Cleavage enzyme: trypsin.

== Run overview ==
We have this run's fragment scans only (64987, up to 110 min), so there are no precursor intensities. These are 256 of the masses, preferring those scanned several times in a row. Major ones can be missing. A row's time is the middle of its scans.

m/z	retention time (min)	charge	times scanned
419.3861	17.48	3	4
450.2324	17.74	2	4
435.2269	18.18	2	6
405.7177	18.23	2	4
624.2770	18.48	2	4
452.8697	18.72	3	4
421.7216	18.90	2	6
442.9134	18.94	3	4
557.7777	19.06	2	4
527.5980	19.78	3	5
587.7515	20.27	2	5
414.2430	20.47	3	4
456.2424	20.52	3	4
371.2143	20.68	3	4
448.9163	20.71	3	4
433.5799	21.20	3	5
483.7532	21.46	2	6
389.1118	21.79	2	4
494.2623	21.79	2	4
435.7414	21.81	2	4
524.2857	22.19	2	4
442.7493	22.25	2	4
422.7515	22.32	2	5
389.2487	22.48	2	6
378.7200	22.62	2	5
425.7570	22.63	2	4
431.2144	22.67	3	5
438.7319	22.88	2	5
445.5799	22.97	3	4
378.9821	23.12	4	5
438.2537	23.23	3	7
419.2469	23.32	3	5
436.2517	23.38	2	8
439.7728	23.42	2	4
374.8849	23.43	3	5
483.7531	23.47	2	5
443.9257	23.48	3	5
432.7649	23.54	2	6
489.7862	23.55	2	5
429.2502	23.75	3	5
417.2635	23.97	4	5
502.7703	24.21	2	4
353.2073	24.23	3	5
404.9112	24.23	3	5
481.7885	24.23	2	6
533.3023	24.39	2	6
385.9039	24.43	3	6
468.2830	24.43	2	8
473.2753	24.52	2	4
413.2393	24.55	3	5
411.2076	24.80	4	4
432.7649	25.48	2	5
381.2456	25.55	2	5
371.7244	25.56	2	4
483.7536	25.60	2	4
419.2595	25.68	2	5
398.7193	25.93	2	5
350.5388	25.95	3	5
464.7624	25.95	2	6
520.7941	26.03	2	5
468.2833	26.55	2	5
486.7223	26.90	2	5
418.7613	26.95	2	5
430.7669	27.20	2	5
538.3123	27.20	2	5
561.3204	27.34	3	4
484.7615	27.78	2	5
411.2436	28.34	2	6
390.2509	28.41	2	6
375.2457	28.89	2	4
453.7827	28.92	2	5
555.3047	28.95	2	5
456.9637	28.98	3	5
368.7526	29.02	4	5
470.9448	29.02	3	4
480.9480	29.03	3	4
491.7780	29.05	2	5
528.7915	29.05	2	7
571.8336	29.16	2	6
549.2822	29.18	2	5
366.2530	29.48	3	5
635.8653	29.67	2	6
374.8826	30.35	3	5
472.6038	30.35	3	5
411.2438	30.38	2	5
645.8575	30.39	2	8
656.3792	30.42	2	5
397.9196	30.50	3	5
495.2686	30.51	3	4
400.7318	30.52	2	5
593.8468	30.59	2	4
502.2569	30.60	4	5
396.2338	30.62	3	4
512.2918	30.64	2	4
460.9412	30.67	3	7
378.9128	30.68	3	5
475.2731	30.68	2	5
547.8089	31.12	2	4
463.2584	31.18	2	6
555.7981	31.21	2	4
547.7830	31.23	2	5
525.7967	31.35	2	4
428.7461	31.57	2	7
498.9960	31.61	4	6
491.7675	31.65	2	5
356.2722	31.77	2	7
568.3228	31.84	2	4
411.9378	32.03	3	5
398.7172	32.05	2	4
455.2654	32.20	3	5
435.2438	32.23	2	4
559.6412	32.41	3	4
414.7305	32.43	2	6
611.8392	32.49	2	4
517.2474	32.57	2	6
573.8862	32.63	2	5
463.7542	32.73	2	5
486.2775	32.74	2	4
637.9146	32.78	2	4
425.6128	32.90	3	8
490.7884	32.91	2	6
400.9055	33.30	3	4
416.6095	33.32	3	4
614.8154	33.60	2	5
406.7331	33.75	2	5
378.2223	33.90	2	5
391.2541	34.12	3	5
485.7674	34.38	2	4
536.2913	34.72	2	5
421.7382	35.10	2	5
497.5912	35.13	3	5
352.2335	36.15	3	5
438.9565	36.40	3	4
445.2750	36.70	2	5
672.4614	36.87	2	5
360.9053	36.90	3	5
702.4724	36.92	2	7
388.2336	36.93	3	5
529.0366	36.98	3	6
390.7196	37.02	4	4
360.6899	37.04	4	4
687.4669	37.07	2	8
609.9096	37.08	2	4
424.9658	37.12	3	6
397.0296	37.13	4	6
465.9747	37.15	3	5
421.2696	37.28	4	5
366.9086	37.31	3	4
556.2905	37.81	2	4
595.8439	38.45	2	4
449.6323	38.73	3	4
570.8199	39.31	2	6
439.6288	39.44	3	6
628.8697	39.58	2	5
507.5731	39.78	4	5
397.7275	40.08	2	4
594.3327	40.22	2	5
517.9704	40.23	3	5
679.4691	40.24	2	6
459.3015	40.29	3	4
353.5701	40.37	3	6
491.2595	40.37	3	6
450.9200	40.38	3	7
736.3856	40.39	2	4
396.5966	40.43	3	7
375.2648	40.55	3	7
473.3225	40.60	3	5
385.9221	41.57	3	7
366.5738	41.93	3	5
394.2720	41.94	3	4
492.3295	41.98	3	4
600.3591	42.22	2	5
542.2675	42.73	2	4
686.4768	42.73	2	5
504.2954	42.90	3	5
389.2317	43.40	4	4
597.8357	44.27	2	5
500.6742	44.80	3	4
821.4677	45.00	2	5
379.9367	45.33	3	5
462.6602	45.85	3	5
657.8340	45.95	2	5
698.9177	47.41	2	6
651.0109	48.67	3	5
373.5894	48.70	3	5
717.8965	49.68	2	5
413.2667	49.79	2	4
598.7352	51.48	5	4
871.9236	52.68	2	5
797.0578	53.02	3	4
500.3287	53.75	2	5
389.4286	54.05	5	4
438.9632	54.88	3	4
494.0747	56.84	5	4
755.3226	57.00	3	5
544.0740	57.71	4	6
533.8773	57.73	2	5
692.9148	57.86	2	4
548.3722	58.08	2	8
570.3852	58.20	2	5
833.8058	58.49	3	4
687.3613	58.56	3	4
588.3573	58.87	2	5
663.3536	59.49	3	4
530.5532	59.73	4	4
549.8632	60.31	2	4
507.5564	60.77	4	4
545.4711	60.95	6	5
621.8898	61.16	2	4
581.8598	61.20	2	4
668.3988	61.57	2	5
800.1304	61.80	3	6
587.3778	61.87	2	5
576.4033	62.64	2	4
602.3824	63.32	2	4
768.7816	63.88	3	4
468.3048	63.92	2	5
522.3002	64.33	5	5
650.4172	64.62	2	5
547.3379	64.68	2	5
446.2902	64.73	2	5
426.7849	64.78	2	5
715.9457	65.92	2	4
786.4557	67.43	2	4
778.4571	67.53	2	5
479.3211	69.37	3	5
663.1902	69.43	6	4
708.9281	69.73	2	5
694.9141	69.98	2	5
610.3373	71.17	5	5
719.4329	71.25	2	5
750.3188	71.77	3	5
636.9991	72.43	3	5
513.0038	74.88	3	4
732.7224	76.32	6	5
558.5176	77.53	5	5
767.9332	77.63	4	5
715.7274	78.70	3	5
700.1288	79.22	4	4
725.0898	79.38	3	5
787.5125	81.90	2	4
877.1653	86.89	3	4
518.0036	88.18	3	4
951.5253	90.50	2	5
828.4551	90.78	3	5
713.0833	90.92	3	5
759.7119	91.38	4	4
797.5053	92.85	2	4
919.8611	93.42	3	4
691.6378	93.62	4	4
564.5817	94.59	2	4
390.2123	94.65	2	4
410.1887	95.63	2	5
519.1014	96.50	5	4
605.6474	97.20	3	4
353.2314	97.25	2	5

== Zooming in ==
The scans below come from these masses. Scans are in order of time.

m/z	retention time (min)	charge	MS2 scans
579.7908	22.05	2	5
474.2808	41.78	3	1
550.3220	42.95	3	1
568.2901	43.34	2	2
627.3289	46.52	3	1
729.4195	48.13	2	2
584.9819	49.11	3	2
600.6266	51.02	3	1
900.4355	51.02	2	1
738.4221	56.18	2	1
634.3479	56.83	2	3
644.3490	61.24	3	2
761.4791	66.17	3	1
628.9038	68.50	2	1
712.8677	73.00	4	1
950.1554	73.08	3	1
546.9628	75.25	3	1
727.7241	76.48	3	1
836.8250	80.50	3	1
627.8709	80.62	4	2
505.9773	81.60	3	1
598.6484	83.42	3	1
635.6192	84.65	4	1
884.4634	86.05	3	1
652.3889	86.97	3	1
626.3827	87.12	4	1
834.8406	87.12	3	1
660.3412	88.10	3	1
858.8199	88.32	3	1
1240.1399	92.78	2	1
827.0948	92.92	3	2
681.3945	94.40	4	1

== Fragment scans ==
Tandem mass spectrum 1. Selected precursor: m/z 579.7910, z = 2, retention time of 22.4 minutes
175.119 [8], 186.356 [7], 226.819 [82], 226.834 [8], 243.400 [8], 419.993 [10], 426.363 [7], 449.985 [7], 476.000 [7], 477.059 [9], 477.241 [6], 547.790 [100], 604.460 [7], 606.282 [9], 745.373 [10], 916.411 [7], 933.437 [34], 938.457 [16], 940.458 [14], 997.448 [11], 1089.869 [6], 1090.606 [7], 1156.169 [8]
Proposed peptides: no peptide assigned

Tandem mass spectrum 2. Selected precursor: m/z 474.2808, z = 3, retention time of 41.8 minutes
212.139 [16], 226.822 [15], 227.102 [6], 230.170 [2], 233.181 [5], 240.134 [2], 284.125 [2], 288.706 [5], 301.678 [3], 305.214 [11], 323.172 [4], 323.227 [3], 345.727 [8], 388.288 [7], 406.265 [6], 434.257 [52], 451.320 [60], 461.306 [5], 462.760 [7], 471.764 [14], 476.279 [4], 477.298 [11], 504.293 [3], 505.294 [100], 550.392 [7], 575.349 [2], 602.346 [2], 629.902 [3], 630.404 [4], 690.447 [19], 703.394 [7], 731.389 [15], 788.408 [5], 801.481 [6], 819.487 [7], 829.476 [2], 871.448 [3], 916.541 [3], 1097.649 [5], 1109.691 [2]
Proposed peptides:
1. (tmtpro)-EAPEGT(-h2o)VK(tmtpro) (prob. 90%)
Fragment annotation:
mz,ion
227.102,PE internal
240.134,GT(-h2o)V internal
284.125,PEG internal
305.214,intact tag
345.727,y4 2+
406.265,a1
434.257,b1
451.320,y1
477.298,a2
505.294,b2
550.392,y2
602.346,b3
690.447,y4
703.394,a4
731.389,b4
788.408,b5
801.481,y5-H2O
819.487,y5
871.448,b6
916.541,y6

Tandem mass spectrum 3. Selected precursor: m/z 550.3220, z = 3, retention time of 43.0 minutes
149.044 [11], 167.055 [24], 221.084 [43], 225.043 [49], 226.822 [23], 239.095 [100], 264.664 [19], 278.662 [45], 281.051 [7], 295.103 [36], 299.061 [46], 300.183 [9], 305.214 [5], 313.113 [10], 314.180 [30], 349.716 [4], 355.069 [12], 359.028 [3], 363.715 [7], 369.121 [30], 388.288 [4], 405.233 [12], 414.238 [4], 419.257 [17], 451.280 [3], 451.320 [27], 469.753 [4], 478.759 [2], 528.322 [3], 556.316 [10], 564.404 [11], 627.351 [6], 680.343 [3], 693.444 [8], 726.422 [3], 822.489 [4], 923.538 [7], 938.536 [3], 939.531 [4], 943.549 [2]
Proposed peptides:
1. (tmtpro)-NHAVTEEIK(tmtpro) (prob. 99%)
Fragment annotation:
mz,ion
278.662,b2 2+
305.214,intact tag
314.180,b3 2+
363.715,b4 2+
405.233,b5-H2O 2+
414.238,b5 2+
419.257,b1
451.320,y1
469.753,b6-H2O 2+
478.759,b6 2+
528.322,a2
556.316,b2
564.404,y2
627.351,b3
693.444,y3
726.422,b4
822.489,y4
923.538,y5

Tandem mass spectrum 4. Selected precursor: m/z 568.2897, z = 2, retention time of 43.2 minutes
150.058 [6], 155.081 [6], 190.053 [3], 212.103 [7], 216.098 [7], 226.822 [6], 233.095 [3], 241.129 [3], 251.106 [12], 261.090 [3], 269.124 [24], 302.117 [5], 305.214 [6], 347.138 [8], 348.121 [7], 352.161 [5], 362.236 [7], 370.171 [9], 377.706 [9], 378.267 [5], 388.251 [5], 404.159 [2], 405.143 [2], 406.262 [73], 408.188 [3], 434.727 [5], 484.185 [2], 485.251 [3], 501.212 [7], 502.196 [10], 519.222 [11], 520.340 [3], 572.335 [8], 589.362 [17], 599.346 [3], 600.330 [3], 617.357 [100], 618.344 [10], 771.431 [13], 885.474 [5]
Proposed peptides:
1. (tmtpro)-TPNPGNTM (prob. 99%)
Fragment annotation:
mz,ion
150.058,y1
155.081,PG internal
212.103,PN internal
216.098,NT internal
233.095,y2-H2O
251.106,y2
269.124,NPG internal
305.214,intact tag
347.138,y3-H2O
348.121,y3-NH3
370.171,PGNT internal
378.267,a1
404.159,y4-H2O
405.143,y4-NH3
406.262,b1
501.212,y5-H2O
502.196,y5-NH3
519.222,y5
589.362,a3
599.346,b3-H2O
600.330,b3-NH3
617.357,b3
771.431,b5
885.474,b6

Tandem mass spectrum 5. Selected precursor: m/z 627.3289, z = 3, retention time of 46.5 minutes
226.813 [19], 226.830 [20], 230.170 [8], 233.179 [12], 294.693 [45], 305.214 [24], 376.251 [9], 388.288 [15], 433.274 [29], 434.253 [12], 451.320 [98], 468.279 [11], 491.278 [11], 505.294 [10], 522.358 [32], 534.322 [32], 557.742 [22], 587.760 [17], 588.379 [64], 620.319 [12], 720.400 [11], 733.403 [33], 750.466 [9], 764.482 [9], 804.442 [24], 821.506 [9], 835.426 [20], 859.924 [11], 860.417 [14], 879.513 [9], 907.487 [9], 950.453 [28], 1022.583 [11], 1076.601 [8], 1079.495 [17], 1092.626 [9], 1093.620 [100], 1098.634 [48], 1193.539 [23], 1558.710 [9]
Proposed peptides:
1. (tmtpro)-QTWDDENVHK(tmtpro) (prob. 99%)
Fragment annotation:
mz,ion
294.693,y2 2+
305.214,intact tag
433.274,b1
451.320,y1
534.322,b2
588.379,y2
720.400,b3
835.426,b4
950.453,b5
1079.495,b6
1193.539,b7

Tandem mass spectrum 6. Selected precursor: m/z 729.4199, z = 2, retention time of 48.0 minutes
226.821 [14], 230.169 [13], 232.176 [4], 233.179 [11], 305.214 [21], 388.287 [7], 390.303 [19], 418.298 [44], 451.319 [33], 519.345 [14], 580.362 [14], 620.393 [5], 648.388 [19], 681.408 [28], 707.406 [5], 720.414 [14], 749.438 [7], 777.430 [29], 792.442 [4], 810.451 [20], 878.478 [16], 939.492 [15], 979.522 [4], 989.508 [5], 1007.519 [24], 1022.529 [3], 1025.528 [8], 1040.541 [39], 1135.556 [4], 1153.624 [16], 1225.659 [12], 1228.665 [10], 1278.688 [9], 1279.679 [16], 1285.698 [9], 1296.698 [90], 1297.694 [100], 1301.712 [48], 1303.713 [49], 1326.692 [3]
Proposed peptides:
1. (tmtpro)-LTEETEK(tmtpro) (prob. 95%)
Fragment annotation:
mz,ion
305.214,intact tag
390.303,a1
418.298,b1
451.319,y1
519.345,b2
580.362,y2
620.393,a3
648.388,b3
681.408,y3
720.414,prec-H2O 2+
749.438,a4
777.430,b4
792.442,y4-H2O
810.451,y4
878.478,b5
939.492,y5
979.522,a6
989.508,b6-H2O
1007.519,b6
1022.529,y6-H2O
1040.541,y6

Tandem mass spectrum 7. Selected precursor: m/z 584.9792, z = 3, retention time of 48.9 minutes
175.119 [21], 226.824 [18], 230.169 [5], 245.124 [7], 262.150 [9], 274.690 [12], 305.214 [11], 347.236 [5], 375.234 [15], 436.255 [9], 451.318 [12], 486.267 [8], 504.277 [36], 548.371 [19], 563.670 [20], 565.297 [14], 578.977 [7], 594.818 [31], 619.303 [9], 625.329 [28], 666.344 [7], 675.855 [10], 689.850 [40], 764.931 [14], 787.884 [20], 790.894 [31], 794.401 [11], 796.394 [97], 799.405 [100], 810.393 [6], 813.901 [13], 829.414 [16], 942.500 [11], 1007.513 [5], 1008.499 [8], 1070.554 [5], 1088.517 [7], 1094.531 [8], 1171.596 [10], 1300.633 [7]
Proposed peptides:
1. (tmtpro)-METQIRADEISR (prob. 99%)
Fragment annotation:
mz,ion
175.119,y1
245.124,y2-NH3
262.150,y2
305.214,intact tag
375.234,y3
436.255,b1
486.267,y4-H2O
504.277,y4
565.297,b2
578.977,prec-H2O 3+
594.818,y10 2+
619.303,y5
625.329,b8 2+
666.344,b3
689.850,b9 2+
794.401,b4
829.414,y7-NH3
942.500,y8-NH3
1070.554,y9-NH3
1171.596,y10-NH3

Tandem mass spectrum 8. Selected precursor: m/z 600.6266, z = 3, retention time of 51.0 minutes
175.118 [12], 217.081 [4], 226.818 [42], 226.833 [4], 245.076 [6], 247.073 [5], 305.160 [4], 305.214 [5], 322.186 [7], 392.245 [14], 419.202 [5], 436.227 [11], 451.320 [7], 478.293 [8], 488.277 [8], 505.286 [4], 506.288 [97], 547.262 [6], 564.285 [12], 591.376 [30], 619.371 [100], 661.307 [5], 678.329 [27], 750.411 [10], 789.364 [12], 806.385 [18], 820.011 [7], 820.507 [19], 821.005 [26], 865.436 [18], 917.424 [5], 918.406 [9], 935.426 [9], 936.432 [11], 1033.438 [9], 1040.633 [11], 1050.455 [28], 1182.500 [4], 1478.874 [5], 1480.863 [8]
Proposed peptides:
1. (tmtpro)-SNLMDEQNQNFR (prob. 99%)
Fragment annotation:
mz,ion
175.118,y1
217.081,DE-CO internal
245.076,DE internal
247.073,MD internal
305.160,y2-NH3
305.214,intact tag
322.186,y2
392.245,b1
419.202,y3-NH3
436.227,y3
478.293,a2
488.277,b2-H2O
506.288,b2
547.262,y4-NH3
564.285,y4
591.376,a3
619.371,b3
661.307,y5-NH3
678.329,y5
750.411,b4
789.364,y6-NH3
806.385,y6
865.436,b5
917.424,y7-H2O
918.406,y7-NH3
935.426,y7
936.432,y7 M+1
1033.438,y8-NH3
1050.455,y8

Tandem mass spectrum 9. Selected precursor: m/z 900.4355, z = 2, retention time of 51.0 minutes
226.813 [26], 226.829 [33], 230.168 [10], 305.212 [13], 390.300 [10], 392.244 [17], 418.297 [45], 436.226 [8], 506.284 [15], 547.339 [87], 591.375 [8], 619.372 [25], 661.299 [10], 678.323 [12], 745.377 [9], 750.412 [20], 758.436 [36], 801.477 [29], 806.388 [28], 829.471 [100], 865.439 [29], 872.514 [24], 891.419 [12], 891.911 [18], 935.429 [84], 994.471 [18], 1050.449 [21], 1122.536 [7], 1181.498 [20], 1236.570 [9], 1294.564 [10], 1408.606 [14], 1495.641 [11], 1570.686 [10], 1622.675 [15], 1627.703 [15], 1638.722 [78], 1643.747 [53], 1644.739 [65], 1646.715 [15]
Same neutral mass as scan 8, at another charge and at about the same time. Shared peaks include that scan's b3, b4, b5, y3, y5, y6, y7 and y8.
Proposed peptides:
1. (tmtpro)-SNLMDEQNQNFR (prob. 99%)
Fragment annotation:
mz,ion
305.212,intact tag
392.244,b1
436.226,y3
506.284,b2
591.375,a3
619.372,b3
661.299,y5-NH3
678.323,y5
750.412,b4
806.388,y6
865.439,b5
891.419,prec-H2O 2+
891.911,prec-NH3 2+
935.429,y7
994.471,b6
1050.449,y8
1122.536,b7
1181.498,y9
1236.570,b8
1294.564,y10
1408.606,y11

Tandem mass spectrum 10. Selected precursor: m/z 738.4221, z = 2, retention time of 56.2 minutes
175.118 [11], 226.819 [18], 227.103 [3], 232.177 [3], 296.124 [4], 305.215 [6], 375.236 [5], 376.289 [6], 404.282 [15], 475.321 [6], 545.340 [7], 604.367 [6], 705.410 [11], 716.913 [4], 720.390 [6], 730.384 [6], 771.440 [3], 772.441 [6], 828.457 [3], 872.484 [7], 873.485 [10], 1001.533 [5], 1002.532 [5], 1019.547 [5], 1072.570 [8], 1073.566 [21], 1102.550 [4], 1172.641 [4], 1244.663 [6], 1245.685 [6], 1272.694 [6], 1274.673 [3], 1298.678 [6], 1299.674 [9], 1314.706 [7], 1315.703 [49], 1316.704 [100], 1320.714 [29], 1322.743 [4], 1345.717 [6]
Proposed peptides:
1. (tmtpro)-VAETPESVIAR (prob. 99%)
Fragment annotation:
mz,ion
175.118,y1
305.215,intact tag
376.289,a1
404.282,b1
475.321,b2
545.340,y5
604.367,b3
705.410,b4
771.440,y7
872.484,y8
1001.533,y9
1002.532,y9 M+1
1072.570,y10

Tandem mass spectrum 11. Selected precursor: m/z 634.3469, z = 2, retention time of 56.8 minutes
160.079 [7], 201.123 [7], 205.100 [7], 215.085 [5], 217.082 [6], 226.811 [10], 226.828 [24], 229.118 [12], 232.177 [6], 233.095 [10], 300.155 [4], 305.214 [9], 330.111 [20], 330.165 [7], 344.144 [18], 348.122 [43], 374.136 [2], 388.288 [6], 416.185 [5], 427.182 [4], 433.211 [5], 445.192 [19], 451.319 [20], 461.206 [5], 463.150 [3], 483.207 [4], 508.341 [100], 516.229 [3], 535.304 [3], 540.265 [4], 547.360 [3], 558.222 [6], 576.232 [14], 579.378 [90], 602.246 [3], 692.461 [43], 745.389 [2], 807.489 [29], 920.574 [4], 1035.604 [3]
Proposed peptides:
1. MTDLDLAGK(tmtpro) (prob. 99%)
Fragment annotation:
mz,ion
201.123,DL-CO internal
205.100,a2
215.085,b2-H2O
217.082,TD internal
229.118,DL internal
233.095,b2
300.155,DLA internal
305.214,intact tag
330.111,b3-H2O
330.165,TDL internal
344.144,DLD internal
348.122,b3
433.211,a4
445.192,TDLD internal
451.319,y1
461.206,b4
508.341,y2
558.222,b5-H2O
576.232,b5
579.378,y3
692.461,y4
807.489,y5
920.574,y6
1035.604,y7

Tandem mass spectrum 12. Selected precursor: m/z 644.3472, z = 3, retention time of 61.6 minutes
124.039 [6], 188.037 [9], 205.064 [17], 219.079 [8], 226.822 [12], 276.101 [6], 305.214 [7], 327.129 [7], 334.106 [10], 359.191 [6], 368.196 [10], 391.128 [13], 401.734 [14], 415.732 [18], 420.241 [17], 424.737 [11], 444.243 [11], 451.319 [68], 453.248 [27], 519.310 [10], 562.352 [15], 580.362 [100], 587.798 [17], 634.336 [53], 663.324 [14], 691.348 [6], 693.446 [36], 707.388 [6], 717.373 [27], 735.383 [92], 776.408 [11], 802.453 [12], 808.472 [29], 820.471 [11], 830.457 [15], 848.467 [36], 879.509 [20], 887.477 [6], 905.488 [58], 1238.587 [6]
Proposed peptides:
1. (tmtpro)-DVDTLGM(ox)ADIEK(tmtpro) (prob. 99%)
Fragment annotation:
mz,ion
205.064,GM(ox) internal
219.079,M(ox)A internal
276.101,GM(ox)A internal
305.214,intact tag
334.106,M(ox)AD internal
391.128,GM(ox)AD internal
420.241,b1
451.319,y1
519.310,b2
562.352,y2-H2O
580.362,y2
634.336,b3
693.446,y3
707.388,a4
717.373,b4-H2O
735.383,b4
808.472,y4
820.471,a5
830.457,b5-H2O
848.467,b5
879.509,y5
887.477,b6-H2O
905.488,b6
1238.587,b9

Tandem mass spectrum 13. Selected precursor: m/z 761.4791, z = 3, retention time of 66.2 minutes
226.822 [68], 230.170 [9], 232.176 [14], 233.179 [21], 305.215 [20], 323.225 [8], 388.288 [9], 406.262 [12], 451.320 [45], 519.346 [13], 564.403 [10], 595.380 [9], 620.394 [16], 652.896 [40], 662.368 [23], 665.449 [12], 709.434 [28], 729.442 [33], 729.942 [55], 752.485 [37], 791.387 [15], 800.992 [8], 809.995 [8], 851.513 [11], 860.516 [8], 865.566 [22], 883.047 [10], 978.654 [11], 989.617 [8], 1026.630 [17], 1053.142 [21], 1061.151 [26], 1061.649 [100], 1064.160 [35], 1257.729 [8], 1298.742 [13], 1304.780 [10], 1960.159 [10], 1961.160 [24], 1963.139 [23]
Proposed peptides:
1. (tmtpro)-TLTHK(tmtpro)DILSTIK(tmtpro) (prob. 99%)
Fragment annotation:
mz,ion
305.215,intact tag
406.262,b1
451.320,y1
519.346,b2
564.403,y2
595.380,b5 2+
620.394,b3
652.896,b6 2+
665.449,y3
709.434,b7 2+
752.485,y4
865.566,y5
978.654,y6
1304.780,b6

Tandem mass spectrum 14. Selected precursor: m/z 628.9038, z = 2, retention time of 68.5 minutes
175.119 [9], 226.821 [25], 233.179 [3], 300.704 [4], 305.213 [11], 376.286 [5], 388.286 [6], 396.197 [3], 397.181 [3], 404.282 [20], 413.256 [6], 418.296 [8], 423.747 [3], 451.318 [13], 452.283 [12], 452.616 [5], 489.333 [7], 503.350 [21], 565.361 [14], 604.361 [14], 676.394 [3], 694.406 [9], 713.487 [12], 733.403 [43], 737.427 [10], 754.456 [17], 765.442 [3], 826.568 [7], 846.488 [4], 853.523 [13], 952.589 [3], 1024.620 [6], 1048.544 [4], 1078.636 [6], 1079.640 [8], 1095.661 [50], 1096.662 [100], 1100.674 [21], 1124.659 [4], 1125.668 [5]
Proposed peptides:
1. (tmtpro)-VVPLLQQR (prob. 99%)
Fragment annotation:
mz,ion
175.119,y1
305.213,intact tag
376.286,a1
404.282,b1
452.283,PLLQ internal
503.350,b2
713.487,b4
737.427,y6-NH3
754.456,y6
826.568,b5
853.523,y7

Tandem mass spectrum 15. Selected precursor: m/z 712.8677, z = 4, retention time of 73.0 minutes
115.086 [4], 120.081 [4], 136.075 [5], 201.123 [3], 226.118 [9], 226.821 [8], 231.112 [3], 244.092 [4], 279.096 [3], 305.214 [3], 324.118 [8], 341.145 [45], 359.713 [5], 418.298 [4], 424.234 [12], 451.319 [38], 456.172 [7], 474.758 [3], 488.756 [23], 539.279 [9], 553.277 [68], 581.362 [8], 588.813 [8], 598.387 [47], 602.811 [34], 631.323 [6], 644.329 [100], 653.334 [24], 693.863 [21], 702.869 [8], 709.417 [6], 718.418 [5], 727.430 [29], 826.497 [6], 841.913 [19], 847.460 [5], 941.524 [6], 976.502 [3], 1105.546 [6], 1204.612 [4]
Proposed peptides:
1. (tmtpro)-LYHEEEVTVYDPQDVEFK(tmtpro) (prob. 99%)
Fragment annotation:
mz,ion
120.081,imm F
136.075,imm Y
201.123,VT internal
226.118,PQ internal
244.092,QD internal
279.096,YD internal
305.214,intact tag
341.145,DPQ internal
359.713,b3 2+
418.298,b1
424.234,b4 2+
451.319,y1
456.172,DPQD internal
488.756,b5 2+
553.277,b6 2+
581.362,b2
598.387,y2
602.811,b7 2+
644.329,b8-H2O 2+
653.334,b8 2+
693.863,b9-H2O 2+
702.869,b9 2+
709.417,y3-H2O
718.418,b3
727.430,y3
826.497,y4
841.913,b11 2+
847.460,b4
941.524,y5
976.502,b5
1105.546,b6
1204.612,b7

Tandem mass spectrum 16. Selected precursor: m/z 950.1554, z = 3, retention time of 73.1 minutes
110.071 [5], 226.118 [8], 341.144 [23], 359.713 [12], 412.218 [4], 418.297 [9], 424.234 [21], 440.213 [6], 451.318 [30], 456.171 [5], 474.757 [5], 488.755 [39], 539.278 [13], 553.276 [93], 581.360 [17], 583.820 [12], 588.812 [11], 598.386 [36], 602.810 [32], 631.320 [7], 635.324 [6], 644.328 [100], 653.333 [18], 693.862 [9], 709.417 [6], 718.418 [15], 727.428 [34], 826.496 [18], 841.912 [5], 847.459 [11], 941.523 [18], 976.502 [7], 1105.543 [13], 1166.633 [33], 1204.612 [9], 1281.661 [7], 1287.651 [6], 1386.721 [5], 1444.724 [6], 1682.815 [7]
Same neutral mass as scan 15, at another charge and at about the same time. Recurring here: that scan's b7 2+, b8 2+, b11 2+, y1, y2, y3, y4 and y5.
Proposed peptides:
1. (tmtpro)-LYHEEEVTVYDPQDVEFK(tmtpro) (prob. 99%)
Fragment annotation:
mz,ion
110.071,imm H
226.118,PQ internal
341.144,DPQ internal
359.713,b3 2+
418.297,b1
424.234,b4 2+
440.213,PQDV internal
451.318,y1
456.171,DPQD internal
488.755,b5 2+
553.276,b6 2+
581.360,b2
583.820,y7 2+
598.386,y2
602.810,b7 2+
644.328,b8-H2O 2+
653.333,b8 2+
693.862,b9-H2O 2+
709.417,y3-H2O
718.418,b3
727.428,y3
826.496,y4
841.912,b11 2+
847.459,b4
941.523,y5
976.502,b5
1105.543,b6
1166.633,y7
1204.612,b7
1281.661,y8
1287.651,b8-H2O
1386.721,b9-H2O
1444.724,y9
1682.815,b11

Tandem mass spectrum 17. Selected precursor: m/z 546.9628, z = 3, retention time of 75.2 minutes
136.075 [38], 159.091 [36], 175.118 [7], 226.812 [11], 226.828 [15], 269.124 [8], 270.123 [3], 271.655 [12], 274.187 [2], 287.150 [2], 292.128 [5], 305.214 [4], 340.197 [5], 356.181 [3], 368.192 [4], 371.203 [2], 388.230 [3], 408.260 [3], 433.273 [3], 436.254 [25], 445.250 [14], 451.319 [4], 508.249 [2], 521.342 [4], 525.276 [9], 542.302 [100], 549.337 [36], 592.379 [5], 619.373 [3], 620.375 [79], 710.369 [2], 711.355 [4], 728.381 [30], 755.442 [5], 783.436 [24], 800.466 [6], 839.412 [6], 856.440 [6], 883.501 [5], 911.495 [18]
Proposed peptides:
1. (tmtpro)-MLAYQWPGNVR (prob. 99%)
Fragment annotation:
mz,ion
136.075,imm Y
159.091,imm W
175.118,y1
269.124,PGN internal
271.655,y5 2+
274.187,y2
292.128,YQ internal
305.214,intact tag
356.181,y6-NH3 2+
368.192,PGNV internal
371.203,y3-NH3
388.230,y3
408.260,a1
436.254,b1
445.250,y4
521.342,a2
525.276,y5-NH3
542.302,y5
549.337,b2
592.379,a3
620.375,b3
711.355,y6-NH3
728.381,y6
755.442,a4
783.436,b4
839.412,y7-NH3
856.440,y7
883.501,a5
911.495,b5

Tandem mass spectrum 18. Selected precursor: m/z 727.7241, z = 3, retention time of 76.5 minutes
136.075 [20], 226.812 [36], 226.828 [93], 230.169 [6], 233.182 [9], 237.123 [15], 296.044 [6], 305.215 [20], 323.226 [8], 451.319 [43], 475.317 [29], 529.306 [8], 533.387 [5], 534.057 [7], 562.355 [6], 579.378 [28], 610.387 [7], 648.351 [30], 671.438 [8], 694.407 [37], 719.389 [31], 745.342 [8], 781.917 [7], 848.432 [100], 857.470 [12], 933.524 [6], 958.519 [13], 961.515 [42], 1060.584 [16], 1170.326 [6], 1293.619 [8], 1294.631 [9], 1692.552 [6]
Proposed peptides:
1. (tmtpro)-DLDAEIVYTYDQK(tmtpro) (prob. 99%)
Fragment annotation:
mz,ion
136.075,imm Y
305.215,intact tag
451.319,y1
562.355,y2-NH3
579.378,y2
648.351,b3
694.407,y3
719.389,b4
848.432,b5
857.470,y4
933.524,a6
958.519,y5
961.515,b6
1060.584,b7

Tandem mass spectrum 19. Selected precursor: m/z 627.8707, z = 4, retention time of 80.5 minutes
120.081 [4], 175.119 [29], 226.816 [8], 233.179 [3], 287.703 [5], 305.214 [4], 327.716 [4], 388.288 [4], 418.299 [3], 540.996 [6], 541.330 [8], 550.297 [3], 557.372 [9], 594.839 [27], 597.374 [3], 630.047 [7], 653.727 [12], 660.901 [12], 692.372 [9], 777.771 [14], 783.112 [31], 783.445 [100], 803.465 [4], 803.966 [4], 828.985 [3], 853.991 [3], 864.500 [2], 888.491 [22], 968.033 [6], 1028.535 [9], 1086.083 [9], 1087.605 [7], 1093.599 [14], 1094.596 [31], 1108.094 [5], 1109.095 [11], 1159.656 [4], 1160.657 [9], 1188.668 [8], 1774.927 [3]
Proposed peptides:
1. (tmtpro)-LRPMTGLDK(tmtpro)PVAAFLDR (prob. 99%)
Fragment annotation:
mz,ion
120.081,imm F
175.119,y1
287.703,b2 2+
305.214,intact tag
327.716,b3-NH3 2+
418.299,b1
540.996,b9 3+
541.330,b9 3+ M+1
550.297,y4
557.372,b2-NH3
594.839,b8 2+
630.047,b12 3+
653.727,b13 3+
660.901,y9 2+
692.372,y6
803.465,y12 2+
803.966,y12 2+ M+1
853.991,y13 2+
888.491,y8
968.033,y15 2+
1188.668,b8

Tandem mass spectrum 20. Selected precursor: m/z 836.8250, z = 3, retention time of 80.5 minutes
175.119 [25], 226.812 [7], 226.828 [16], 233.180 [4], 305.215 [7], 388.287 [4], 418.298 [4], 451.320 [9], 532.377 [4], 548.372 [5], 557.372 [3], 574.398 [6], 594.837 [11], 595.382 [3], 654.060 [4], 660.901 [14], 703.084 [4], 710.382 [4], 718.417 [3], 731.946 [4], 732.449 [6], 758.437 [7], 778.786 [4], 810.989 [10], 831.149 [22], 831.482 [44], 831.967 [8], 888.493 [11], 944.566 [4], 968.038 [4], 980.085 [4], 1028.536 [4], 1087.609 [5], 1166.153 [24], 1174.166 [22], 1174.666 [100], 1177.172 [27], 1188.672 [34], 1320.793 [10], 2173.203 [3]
Same neutral mass as scan 19, at another charge and at about the same time. Recurring here: scan 19's b1, b8, b8 2+, y1, y8, y9 2+ and y15 2+.
Proposed peptides:
1. (tmtpro)-LRPMTGLDK(tmtpro)PVAAFLDR (prob. 99%)
Fragment annotation:
mz,ion
175.119,y1
305.215,intact tag
418.298,b1
557.372,b2-NH3
574.398,b2
594.837,b8 2+
660.901,y9 2+
718.417,y10 2+
810.989,b9 2+
831.149,prec-NH3 3+
831.482,prec-NH3 3+ M+1
888.493,y8
944.566,b12 2+
968.038,y15 2+
980.085,b13 2+
1188.672,b8
1320.793,y9

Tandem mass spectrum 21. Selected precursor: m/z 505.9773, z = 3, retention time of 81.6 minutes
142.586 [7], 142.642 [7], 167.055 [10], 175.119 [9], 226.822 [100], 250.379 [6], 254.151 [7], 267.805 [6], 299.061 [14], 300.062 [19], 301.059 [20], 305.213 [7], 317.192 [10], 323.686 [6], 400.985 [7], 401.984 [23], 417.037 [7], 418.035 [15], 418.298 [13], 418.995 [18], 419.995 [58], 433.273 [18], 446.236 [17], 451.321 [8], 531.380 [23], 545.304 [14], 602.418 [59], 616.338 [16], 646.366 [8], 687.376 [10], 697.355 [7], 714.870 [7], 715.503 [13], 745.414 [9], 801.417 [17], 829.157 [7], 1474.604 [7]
Proposed peptides:
1. (tmtpro)-LLALNAAVEAAR (prob. 85%)
2. (tmtpro)-ILALNAAVEAAR (prob. 15%)
Fragment annotation for the first candidate:
mz,ion
175.119,y1
305.213,intact tag
317.192,y3
418.298,b1
446.236,y4
531.380,b2
545.304,y5
602.418,b3
616.338,y6
687.376,y7
715.503,b4
801.417,y8

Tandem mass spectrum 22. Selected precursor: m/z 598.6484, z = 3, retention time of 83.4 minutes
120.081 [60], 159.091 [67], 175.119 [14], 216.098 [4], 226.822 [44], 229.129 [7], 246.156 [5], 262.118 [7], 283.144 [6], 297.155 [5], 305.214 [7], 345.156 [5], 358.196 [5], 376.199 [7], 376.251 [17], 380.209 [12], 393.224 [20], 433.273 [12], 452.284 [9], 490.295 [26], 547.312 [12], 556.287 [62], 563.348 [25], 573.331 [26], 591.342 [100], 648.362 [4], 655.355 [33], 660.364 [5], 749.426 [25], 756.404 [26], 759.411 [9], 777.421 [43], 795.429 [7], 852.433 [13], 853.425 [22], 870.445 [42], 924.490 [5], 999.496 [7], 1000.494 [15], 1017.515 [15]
Proposed peptides:
1. (tmtpro)-AGGTWFNTVYFAR (prob. 99%)
Fragment annotation:
mz,ion
120.081,imm F
159.091,imm W
175.119,y1
216.098,NT internal
229.129,y2-NH3
246.156,y2
262.118,FN internal
305.214,intact tag
345.156,GTW internal
376.199,y3-NH3
376.251,b1
393.224,y3
433.273,b2
490.295,b3
556.287,y4
563.348,a4
573.331,b4-H2O
591.342,b4
655.355,y5
749.426,a5
756.404,y6
759.411,b5-H2O
777.421,b5
852.433,y7-H2O
853.425,y7-NH3
870.445,y7
924.490,b6
999.496,y8-H2O
1000.494,y8-NH3
1017.515,y8

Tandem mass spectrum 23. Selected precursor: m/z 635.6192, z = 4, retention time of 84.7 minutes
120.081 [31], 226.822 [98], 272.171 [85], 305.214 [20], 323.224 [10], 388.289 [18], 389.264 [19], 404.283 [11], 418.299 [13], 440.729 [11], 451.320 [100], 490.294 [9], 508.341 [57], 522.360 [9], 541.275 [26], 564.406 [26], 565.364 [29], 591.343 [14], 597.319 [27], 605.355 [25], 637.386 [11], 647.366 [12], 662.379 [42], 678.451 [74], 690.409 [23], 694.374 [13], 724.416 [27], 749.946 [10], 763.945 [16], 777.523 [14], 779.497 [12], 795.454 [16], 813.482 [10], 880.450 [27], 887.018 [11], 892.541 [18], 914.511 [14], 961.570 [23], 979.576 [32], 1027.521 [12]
Proposed peptides:
1. (tmtpro)-TQGALGDK(tmtpro)FVFIIPGDPR (prob. 90%)
Fragment annotation:
mz,ion
120.081,imm F
272.171,y2
305.214,intact tag
541.275,y5
591.343,b3
605.355,GDK(tmtpro) internal
662.379,b4
690.409,b8 2+
763.945,b9 2+
813.482,b10 2+
887.018,b11 2+
914.511,y8

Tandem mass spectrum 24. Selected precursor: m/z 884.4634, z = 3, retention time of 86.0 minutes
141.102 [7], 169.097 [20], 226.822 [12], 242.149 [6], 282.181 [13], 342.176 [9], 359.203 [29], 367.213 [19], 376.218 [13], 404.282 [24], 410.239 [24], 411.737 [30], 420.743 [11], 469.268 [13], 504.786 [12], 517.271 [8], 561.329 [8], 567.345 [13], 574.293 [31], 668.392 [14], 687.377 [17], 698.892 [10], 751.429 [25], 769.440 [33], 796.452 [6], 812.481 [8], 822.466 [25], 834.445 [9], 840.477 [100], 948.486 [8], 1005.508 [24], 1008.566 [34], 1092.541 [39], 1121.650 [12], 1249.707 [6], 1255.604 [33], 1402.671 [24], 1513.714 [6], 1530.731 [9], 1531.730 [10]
Proposed peptides:
1. (tmtpro)-VYTTAPALQFYSGNFLGGTPSR (prob. 99%)
Fragment annotation:
mz,ion
141.102,AP-CO internal
169.097,AP internal
242.149,LQ internal
282.181,PAL internal
342.176,y3-NH3
359.203,y3
404.282,b1
410.239,PALQ internal
517.271,y5
567.345,b2
574.293,y6
668.392,b3
687.377,y7
751.429,b4-H2O
769.440,b4
812.481,a5
822.466,b5-H2O
834.445,y8
840.477,b5
948.486,y9
1005.508,y10
1008.566,b7
1092.541,y11
1121.650,b8
1249.707,b9
1255.604,y12
1402.671,y13
1513.714,y14-NH3
1530.731,y14
1531.730,y14 M+1

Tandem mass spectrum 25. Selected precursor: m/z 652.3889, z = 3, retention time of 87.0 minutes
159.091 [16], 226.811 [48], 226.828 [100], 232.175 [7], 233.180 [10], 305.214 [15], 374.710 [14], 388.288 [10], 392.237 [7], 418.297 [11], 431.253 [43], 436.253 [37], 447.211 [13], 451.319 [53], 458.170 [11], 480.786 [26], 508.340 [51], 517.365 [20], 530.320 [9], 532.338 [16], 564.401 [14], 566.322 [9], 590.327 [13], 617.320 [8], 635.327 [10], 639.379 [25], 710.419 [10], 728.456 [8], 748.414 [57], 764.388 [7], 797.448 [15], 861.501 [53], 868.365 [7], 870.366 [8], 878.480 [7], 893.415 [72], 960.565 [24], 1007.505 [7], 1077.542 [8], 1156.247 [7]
Proposed peptides:
1. (tmtpro)-ENSLIVVVSAMGK(tmtpro) (prob. 50%)
2. (tmtpro)-ENSLLVVVSAMGK(tmtpro) (prob. 50%)
Fragment annotation for the first candidate:
mz,ion
305.214,intact tag
451.319,y1
508.340,y2
617.320,b3-H2O
635.327,b3
639.379,y3
710.419,y4
748.414,b4
797.448,y5
861.501,b5
960.565,b6

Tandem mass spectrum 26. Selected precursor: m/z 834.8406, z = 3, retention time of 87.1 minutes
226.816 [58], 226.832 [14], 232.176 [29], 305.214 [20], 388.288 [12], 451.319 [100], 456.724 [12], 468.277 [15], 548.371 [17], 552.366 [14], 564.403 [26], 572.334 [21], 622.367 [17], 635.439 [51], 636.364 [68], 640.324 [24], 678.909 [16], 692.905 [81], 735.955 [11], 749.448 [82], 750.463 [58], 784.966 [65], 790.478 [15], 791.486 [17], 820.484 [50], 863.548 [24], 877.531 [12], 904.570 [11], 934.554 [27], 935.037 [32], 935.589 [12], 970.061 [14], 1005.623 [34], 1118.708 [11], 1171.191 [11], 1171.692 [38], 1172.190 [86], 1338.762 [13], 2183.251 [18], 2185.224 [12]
Proposed peptides:
1. (tmtpro)-YGDK(tmtpro)AQLLAAIDALK(tmtpro) (prob. 99%)
Fragment annotation:
mz,ion
305.214,intact tag
451.319,y1
468.277,b1
564.403,y2
572.334,b5 2+
635.439,y3
636.364,b6 2+
640.324,b3
692.905,b7 2+
749.448,b8 2+
750.463,y4
784.966,b9 2+
820.484,b10 2+
863.548,y5
970.061,b13 2+
1005.623,y7
1118.708,y8

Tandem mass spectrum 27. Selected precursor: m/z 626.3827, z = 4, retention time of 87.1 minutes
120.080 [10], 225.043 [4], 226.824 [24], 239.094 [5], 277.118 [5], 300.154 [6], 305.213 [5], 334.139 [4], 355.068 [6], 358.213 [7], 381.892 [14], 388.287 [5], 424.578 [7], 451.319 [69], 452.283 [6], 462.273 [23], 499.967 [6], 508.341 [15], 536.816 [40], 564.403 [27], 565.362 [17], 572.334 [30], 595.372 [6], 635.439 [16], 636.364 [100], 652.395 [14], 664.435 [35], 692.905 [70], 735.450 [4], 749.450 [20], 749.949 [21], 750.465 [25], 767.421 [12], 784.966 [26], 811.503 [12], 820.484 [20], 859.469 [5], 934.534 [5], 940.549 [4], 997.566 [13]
The same neutral mass as scan 26, in a different charge state and at about the same time. The peaks in common include scan 26's b7 2+, b8 2+, b9 2+, b10 2+, y1, y2, y3 and y4.
Proposed peptides:
1. (tmtpro)-YGDK(tmtpro)AQLLAAIDALK(tmtpro) (prob. 99%)
Fragment annotation:
mz,ion
300.154,AID internal
305.213,intact tag
451.319,y1
536.816,b4 2+
564.403,y2
572.334,b5 2+
635.439,y3
636.364,b6 2+
692.905,b7 2+
749.450,b8 2+
749.949,b8 2+ M+1
750.465,y4
784.966,b9 2+
820.484,b10 2+
934.534,b12 2+

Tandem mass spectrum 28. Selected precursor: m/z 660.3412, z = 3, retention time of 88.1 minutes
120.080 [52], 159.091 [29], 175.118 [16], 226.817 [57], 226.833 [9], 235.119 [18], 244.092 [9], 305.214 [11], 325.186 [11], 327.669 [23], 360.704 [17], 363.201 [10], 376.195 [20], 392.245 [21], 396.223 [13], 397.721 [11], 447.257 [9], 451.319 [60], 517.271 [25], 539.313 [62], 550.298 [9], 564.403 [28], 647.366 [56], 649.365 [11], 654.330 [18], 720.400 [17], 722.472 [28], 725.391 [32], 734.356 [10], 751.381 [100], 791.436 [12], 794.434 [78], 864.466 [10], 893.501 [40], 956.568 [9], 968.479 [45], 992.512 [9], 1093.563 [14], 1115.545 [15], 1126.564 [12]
Proposed peptides:
1. (tmtpro)-SFWQDFLPHLNDR (prob. 99%)
Fragment annotation:
mz,ion
120.080,imm F
159.091,imm W
175.118,y1
235.119,PH internal
244.092,QD internal
305.214,intact tag
327.669,y5 2+
376.195,y6 2+
392.245,b1
517.271,y4
539.313,b2
654.330,y5
725.391,b3
734.356,y6-NH3
751.381,y6
864.466,y7
968.479,b5
1115.545,b6
1126.564,y9
Further peaks fit a co-eluting peptide: (tmtpro)-VGADFVMSFGTIK(tmtpro) [z=3] - y1 451.319, y2 564.403, b4 647.366, y4 722.472, b5 794.434, b6 893.501, y6 956.568

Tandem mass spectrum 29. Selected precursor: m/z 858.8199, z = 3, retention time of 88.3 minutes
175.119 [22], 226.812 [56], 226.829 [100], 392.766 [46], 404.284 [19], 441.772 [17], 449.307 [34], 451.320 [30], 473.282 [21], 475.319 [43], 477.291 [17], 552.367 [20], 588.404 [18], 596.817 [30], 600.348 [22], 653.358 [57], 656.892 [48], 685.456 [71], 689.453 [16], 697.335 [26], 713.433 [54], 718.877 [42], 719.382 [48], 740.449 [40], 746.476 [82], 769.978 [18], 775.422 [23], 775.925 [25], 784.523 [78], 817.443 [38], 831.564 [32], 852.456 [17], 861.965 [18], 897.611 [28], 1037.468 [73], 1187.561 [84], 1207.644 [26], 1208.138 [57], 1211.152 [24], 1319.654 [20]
Proposed peptides:
1. (tmtpro)-RDGYEGPILMLTALSTTK(tmtpro) (prob. 90%)
Fragment annotation:
mz,ion
451.320,y1
552.367,y2
596.817,b8 2+
653.358,b9 2+
718.877,b10 2+
719.382,b10 2+ M+1
740.449,y4
775.422,b11 2+
775.925,b11 2+ M+1
852.456,b13-H2O 2+

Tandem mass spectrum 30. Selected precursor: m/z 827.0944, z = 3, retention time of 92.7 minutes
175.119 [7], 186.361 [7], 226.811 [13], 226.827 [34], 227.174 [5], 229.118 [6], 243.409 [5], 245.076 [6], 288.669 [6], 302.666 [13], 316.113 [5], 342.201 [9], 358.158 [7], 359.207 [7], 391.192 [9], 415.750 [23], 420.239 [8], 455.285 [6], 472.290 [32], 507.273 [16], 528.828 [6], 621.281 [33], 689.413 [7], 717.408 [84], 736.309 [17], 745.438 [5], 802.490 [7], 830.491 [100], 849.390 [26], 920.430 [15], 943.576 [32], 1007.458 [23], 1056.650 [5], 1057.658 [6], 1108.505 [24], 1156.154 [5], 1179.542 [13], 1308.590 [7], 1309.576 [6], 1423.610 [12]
Proposed peptides:
1. (tmtpro)-DSPILILDEATSALDTESER (prob. 99%)
Fragment annotation:
mz,ion
175.119,y1
227.174,IL internal
229.118,LD internal
245.076,DE internal
316.113,DEA internal
342.201,ILD internal
358.158,LDE internal
391.192,y3
420.239,b1
455.285,LILD internal
507.273,b2
621.281,y5
689.413,a4
717.408,b4
736.309,y6
802.490,a5
830.491,b5
849.390,y7
920.430,y8
943.576,b6
1007.458,y9
1056.650,b7
1057.658,b7 M+1
1108.505,y10
1179.542,y11
1308.590,y12
1423.610,y13

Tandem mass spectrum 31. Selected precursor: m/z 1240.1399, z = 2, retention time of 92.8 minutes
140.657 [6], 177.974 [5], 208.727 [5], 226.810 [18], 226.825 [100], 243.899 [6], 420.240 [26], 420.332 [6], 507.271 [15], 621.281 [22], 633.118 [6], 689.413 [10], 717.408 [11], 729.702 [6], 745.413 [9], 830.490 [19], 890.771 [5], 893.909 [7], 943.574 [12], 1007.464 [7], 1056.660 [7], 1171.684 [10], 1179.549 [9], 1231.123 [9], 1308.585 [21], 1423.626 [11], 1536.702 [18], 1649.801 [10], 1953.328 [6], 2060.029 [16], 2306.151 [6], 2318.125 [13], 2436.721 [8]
The same neutral mass as scan 30, in a different charge state and at about the same time. Recurring here: scan 30's b5, b6, b7, y5, y9, y11, y12 and y13.
Proposed peptides:
1. (tmtpro)-DSPILILDEATSALDTESER (prob. 99%)
Fragment annotation:
mz,ion
420.240,b1
507.271,b2
621.281,y5
689.413,a4
717.408,b4
830.490,b5
943.574,b6
1007.464,y9
1056.660,b7
1171.684,b8
1179.549,y11
1231.123,prec-H2O 2+
1308.585,y12
1423.626,y13
1536.702,y14
2060.029,y19

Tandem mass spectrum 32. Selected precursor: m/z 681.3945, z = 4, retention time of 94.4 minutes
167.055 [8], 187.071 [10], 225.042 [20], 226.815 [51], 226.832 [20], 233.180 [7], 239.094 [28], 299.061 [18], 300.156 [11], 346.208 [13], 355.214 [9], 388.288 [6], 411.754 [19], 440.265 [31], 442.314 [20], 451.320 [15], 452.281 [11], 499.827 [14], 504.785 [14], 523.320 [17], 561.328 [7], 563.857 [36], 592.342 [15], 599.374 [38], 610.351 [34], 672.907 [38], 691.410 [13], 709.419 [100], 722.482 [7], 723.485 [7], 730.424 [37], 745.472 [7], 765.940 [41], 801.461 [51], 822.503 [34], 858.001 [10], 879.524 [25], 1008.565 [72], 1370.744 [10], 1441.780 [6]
Proposed peptides:
1. (tmtpro)-FASVLGEIAADFAQDK(tmtpro)K(tmtpro) (prob. 99%)
Fragment annotation:
mz,ion
187.071,GE internal
300.156,LGE internal
442.314,y2 2+
451.320,y1
452.281,b1
499.827,y3 2+
523.320,b2
563.857,y4 2+
592.342,b3-H2O
599.374,y5 2+
610.351,b3
672.907,y6 2+
691.410,b4-H2O
709.419,b4
730.424,y7 2+
765.940,y8 2+
801.461,y9 2+
822.503,b5
858.001,y10 2+
879.524,b6
1008.565,b7

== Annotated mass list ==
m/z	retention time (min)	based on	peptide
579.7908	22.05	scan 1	unassigned
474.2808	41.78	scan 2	(tmtpro)-EAPEGT(-h2o)VK(tmtpro)
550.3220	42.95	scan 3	(tmtpro)-NHAVTEEIK(tmtpro)
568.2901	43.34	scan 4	(tmtpro)-TPNPGNTM
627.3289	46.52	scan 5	(tmtpro)-QTWDDENVHK(tmtpro)
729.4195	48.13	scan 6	(tmtpro)-LTEETEK(tmtpro)
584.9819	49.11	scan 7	(tmtpro)-METQIRADEISR
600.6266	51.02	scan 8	(tmtpro)-SNLMDEQNQNFR
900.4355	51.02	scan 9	(tmtpro)-SNLMDEQNQNFR
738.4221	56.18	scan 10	(tmtpro)-VAETPESVIAR
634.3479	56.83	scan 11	MTDLDLAGK(tmtpro)
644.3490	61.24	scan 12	(tmtpro)-DVDTLGM(ox)ADIEK(tmtpro)
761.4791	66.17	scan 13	(tmtpro)-TLTHK(tmtpro)DILSTIK(tmtpro)
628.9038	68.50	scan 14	(tmtpro)-VVPLLQQR
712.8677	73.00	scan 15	(tmtpro)-LYHEEEVTVYDPQDVEFK(tmtpro)
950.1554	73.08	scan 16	(tmtpro)-LYHEEEVTVYDPQDVEFK(tmtpro)
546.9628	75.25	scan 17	(tmtpro)-MLAYQWPGNVR
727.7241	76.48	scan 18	(tmtpro)-DLDAEIVYTYDQK(tmtpro)
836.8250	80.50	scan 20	(tmtpro)-LRPMTGLDK(tmtpro)PVAAFLDR
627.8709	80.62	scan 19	(tmtpro)-LRPMTGLDK(tmtpro)PVAAFLDR
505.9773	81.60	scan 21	(tmtpro)-LLALNAAVEAAR
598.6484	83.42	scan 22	(tmtpro)-AGGTWFNTVYFAR
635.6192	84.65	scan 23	(tmtpro)-TQGALGDK(tmtpro)FVFIIPGDPR
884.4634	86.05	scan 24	(tmtpro)-VYTTAPALQFYSGNFLGGTPSR
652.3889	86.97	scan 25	(tmtpro)-ENSLIVVVSAMGK(tmtpro) (I or L uncertain)
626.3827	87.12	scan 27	(tmtpro)-YGDK(tmtpro)AQLLAAIDALK(tmtpro)
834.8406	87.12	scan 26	(tmtpro)-YGDK(tmtpro)AQLLAAIDALK(tmtpro)
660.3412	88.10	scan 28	(tmtpro)-SFWQDFLPHLNDR
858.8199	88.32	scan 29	(tmtpro)-RDGYEGPILMLTALSTTK(tmtpro)
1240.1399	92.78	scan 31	(tmtpro)-DSPILILDEATSALDTESER
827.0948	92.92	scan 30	(tmtpro)-DSPILILDEATSALDTESER
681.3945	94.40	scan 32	(tmtpro)-FASVLGEIAADFAQDK(tmtpro)K(tmtpro)